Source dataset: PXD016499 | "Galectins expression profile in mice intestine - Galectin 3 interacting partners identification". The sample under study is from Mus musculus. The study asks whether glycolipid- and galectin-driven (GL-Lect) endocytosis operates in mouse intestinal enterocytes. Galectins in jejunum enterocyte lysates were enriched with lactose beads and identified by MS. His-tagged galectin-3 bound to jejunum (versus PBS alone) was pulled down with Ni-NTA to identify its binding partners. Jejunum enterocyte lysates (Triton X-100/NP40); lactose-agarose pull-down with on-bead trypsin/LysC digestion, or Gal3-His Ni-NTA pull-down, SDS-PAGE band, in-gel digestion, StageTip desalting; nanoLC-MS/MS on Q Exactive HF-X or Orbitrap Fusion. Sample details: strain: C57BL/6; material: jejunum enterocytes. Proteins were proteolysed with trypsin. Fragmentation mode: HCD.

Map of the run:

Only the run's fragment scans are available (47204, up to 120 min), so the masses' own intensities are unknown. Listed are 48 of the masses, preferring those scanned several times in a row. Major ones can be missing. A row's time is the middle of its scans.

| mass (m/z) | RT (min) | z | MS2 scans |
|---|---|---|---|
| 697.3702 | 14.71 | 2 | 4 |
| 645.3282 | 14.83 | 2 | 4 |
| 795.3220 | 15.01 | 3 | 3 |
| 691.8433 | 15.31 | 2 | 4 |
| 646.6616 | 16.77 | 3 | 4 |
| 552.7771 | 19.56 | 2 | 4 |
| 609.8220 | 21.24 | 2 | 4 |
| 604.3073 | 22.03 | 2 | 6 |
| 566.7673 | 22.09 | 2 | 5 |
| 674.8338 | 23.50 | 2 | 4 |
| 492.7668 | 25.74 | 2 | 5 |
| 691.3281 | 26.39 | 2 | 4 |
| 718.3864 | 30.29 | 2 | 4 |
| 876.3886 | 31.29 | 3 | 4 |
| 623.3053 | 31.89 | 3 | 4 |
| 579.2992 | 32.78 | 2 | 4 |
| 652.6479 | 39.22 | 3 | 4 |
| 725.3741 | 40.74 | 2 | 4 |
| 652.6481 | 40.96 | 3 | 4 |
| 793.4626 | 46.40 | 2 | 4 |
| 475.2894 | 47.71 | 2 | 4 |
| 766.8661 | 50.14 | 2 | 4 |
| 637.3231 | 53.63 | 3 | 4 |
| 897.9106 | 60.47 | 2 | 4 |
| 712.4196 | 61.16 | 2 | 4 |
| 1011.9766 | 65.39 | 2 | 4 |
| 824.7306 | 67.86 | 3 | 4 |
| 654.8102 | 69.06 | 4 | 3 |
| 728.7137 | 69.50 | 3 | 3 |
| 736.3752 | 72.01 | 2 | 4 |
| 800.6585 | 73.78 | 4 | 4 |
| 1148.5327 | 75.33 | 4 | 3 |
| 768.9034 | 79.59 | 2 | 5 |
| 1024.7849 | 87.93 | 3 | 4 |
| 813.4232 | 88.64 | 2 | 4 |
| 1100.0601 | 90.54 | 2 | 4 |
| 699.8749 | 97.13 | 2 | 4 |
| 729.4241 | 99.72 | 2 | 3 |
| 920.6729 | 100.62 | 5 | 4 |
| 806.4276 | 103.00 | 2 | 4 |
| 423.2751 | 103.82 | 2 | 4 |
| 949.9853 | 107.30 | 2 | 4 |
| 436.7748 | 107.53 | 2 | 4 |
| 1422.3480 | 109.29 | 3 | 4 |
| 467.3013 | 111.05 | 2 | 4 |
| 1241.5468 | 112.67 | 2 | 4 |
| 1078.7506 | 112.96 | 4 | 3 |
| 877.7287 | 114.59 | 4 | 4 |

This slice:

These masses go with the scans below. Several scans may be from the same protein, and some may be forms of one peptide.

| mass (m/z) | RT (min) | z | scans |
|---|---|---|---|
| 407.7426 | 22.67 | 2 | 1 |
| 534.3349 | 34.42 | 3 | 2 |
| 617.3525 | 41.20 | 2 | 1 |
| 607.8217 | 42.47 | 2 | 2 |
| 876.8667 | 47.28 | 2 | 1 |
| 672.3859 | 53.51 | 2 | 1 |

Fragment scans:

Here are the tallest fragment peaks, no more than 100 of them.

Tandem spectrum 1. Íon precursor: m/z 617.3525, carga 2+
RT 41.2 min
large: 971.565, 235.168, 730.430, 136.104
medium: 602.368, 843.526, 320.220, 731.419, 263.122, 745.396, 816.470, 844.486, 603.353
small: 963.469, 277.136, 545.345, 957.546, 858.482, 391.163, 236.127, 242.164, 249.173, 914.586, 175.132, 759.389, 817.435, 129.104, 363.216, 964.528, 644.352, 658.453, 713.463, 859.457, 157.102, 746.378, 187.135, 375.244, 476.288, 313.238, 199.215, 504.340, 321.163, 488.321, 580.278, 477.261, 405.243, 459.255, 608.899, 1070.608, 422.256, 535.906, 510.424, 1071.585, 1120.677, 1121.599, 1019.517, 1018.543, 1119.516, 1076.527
Top hit: YVGALQGGLTVR
Assignment confidence: very strong, 99%
Other candidates: none
Labelled peaks:
mz,ion
375.244,y3+
488.321,y4+
545.345,y5+
602.368,y6+
730.430,y7+
843.526,y8+
422.256,y8++
971.565,y10+
1070.608,y11+
746.378,b8+
859.457,b9+
477.261,y10-H2O++

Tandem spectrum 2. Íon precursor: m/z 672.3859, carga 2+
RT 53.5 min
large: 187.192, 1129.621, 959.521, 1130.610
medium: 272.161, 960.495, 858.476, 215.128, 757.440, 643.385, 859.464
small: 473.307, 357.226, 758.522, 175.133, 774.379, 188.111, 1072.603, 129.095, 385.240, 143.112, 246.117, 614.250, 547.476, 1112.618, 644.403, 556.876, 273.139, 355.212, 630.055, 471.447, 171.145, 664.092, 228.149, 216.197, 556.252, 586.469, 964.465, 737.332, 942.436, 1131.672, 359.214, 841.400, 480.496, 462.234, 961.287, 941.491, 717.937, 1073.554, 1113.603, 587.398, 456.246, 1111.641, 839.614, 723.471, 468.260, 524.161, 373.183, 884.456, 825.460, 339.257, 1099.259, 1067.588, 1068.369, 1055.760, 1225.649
Top hit: TIGLTTNGINLAR
Assignment confidence: very strong, 99%
Other candidates: none
Labelled peaks:
mz,ion
643.385,y6+
757.440,y7+
858.476,y8+
959.521,y9+
1072.603,y10+
1129.621,y11+
272.161,b3+
385.240,b4+
456.246,y4-NH3+
1112.618,y11-NH3+
1113.603,y11-NH3+ 13C
1130.610,y11+ 13C

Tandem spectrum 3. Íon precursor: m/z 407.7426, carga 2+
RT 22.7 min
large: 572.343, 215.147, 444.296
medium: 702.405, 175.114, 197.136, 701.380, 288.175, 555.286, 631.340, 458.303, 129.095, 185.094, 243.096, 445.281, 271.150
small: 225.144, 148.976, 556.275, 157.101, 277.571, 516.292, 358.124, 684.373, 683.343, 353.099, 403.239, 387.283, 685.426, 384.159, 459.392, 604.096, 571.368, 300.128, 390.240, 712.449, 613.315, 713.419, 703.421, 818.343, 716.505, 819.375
Top hit: ELQGVLR
Assignment confidence: weak, 55%
Other candidates: LEGQVLR (very weak, 35%)
Labelled peaks (best match):
mz,ion
175.114,y1+
387.283,y3+
444.296,y4+
572.343,y5+
685.426,y6+
215.147,a2+

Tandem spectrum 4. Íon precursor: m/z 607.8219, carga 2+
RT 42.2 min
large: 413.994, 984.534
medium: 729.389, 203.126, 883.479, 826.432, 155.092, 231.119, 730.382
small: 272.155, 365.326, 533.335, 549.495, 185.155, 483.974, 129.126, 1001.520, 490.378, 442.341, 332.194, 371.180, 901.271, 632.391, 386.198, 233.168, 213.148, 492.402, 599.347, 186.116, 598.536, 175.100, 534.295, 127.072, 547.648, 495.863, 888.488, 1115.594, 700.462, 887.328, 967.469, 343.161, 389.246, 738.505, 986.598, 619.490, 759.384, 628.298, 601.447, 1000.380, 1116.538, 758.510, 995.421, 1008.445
Top hit: QTPEILGSANGK
Assignment confidence: weak, 60%
Other candidates: PESVGAAAAERR picked at isotope +1 (very weak, 15%)
Labelled peaks (best match):
mz,ion
888.488,y9+
826.432,b8+

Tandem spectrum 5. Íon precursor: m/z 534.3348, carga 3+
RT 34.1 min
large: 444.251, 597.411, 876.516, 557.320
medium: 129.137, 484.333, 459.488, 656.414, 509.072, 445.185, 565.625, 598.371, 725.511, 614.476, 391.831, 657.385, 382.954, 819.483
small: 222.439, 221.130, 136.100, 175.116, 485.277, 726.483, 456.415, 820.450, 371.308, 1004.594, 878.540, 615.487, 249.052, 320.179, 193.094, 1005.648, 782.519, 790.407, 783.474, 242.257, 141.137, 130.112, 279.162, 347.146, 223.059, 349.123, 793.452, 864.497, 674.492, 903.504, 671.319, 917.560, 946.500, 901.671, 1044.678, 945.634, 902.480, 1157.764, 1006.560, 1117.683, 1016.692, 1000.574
Top hit: RTIIIKGYVLPTAR
Assignment confidence: very strong, 99%
Other candidates: none
Labelled peaks:
mz,ion
175.116,y1+
444.251,y4+
557.320,y5+
656.414,y6+
819.483,y7+
876.516,y8+
1004.594,y9+
1117.683,y10+
484.333,b4+
597.411,b5+
725.511,b6+
782.519,b7+
1044.678,b9+
1157.764,b10+

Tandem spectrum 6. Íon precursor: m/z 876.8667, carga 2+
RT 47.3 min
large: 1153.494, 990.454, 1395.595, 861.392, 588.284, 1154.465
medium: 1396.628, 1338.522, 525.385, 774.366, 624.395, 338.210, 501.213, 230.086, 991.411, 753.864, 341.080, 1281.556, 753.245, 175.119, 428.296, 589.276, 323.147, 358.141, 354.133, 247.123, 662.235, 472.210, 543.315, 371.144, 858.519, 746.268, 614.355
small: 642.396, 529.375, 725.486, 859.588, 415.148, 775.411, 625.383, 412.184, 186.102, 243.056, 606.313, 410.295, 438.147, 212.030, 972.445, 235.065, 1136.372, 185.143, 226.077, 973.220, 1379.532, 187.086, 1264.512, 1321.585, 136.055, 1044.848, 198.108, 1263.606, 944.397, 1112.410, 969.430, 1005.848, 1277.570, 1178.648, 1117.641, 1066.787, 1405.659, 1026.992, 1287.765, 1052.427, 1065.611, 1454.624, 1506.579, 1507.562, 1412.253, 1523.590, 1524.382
Top hit: DNQGGQYESWSYYR
Assignment confidence: very strong, 99%
Other candidates: none
Labelled peaks:
mz,ion
175.119,y1+
588.284,y4+
774.366,y5+
861.392,y6+
990.454,y7+
1153.494,y8+
1281.556,y9+
1338.522,y10+
1395.595,y11+
230.086,b2+
358.141,b3+
415.148,b4+
972.445,y7-H2O+
1264.512,y9-NH3+
1321.585,y10-NH3+
1506.579,y12-NH3+
746.268,b7-NH3+
1507.562,y12-NH3+ 13C

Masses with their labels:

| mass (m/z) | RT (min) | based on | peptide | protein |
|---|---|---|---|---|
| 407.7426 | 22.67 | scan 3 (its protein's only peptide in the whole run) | ELQGVLR (uncertain) | Dpep3, if the peptide is right (rests on one peptide) |
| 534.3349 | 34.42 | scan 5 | RTIIIKGYVLPTAR | Lgals4 |
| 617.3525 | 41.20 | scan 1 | YVGALQGGLTVR | Lgals4 |
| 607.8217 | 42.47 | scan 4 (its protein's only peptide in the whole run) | QTPEILGSANGK (uncertain) | Nsd2, if the peptide is right (rests on one peptide) |
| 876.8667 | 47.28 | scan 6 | DNQGGQYESWSYYR | Dnajc10 |
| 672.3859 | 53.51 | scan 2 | TIGLTTNGINLAR | Mocs1 |

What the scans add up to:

- Scans 1 and 5: 2 peptides of Galectin-4 (Lgals4, Q8K419). These scans cover residues 198-223 of its 326 residues.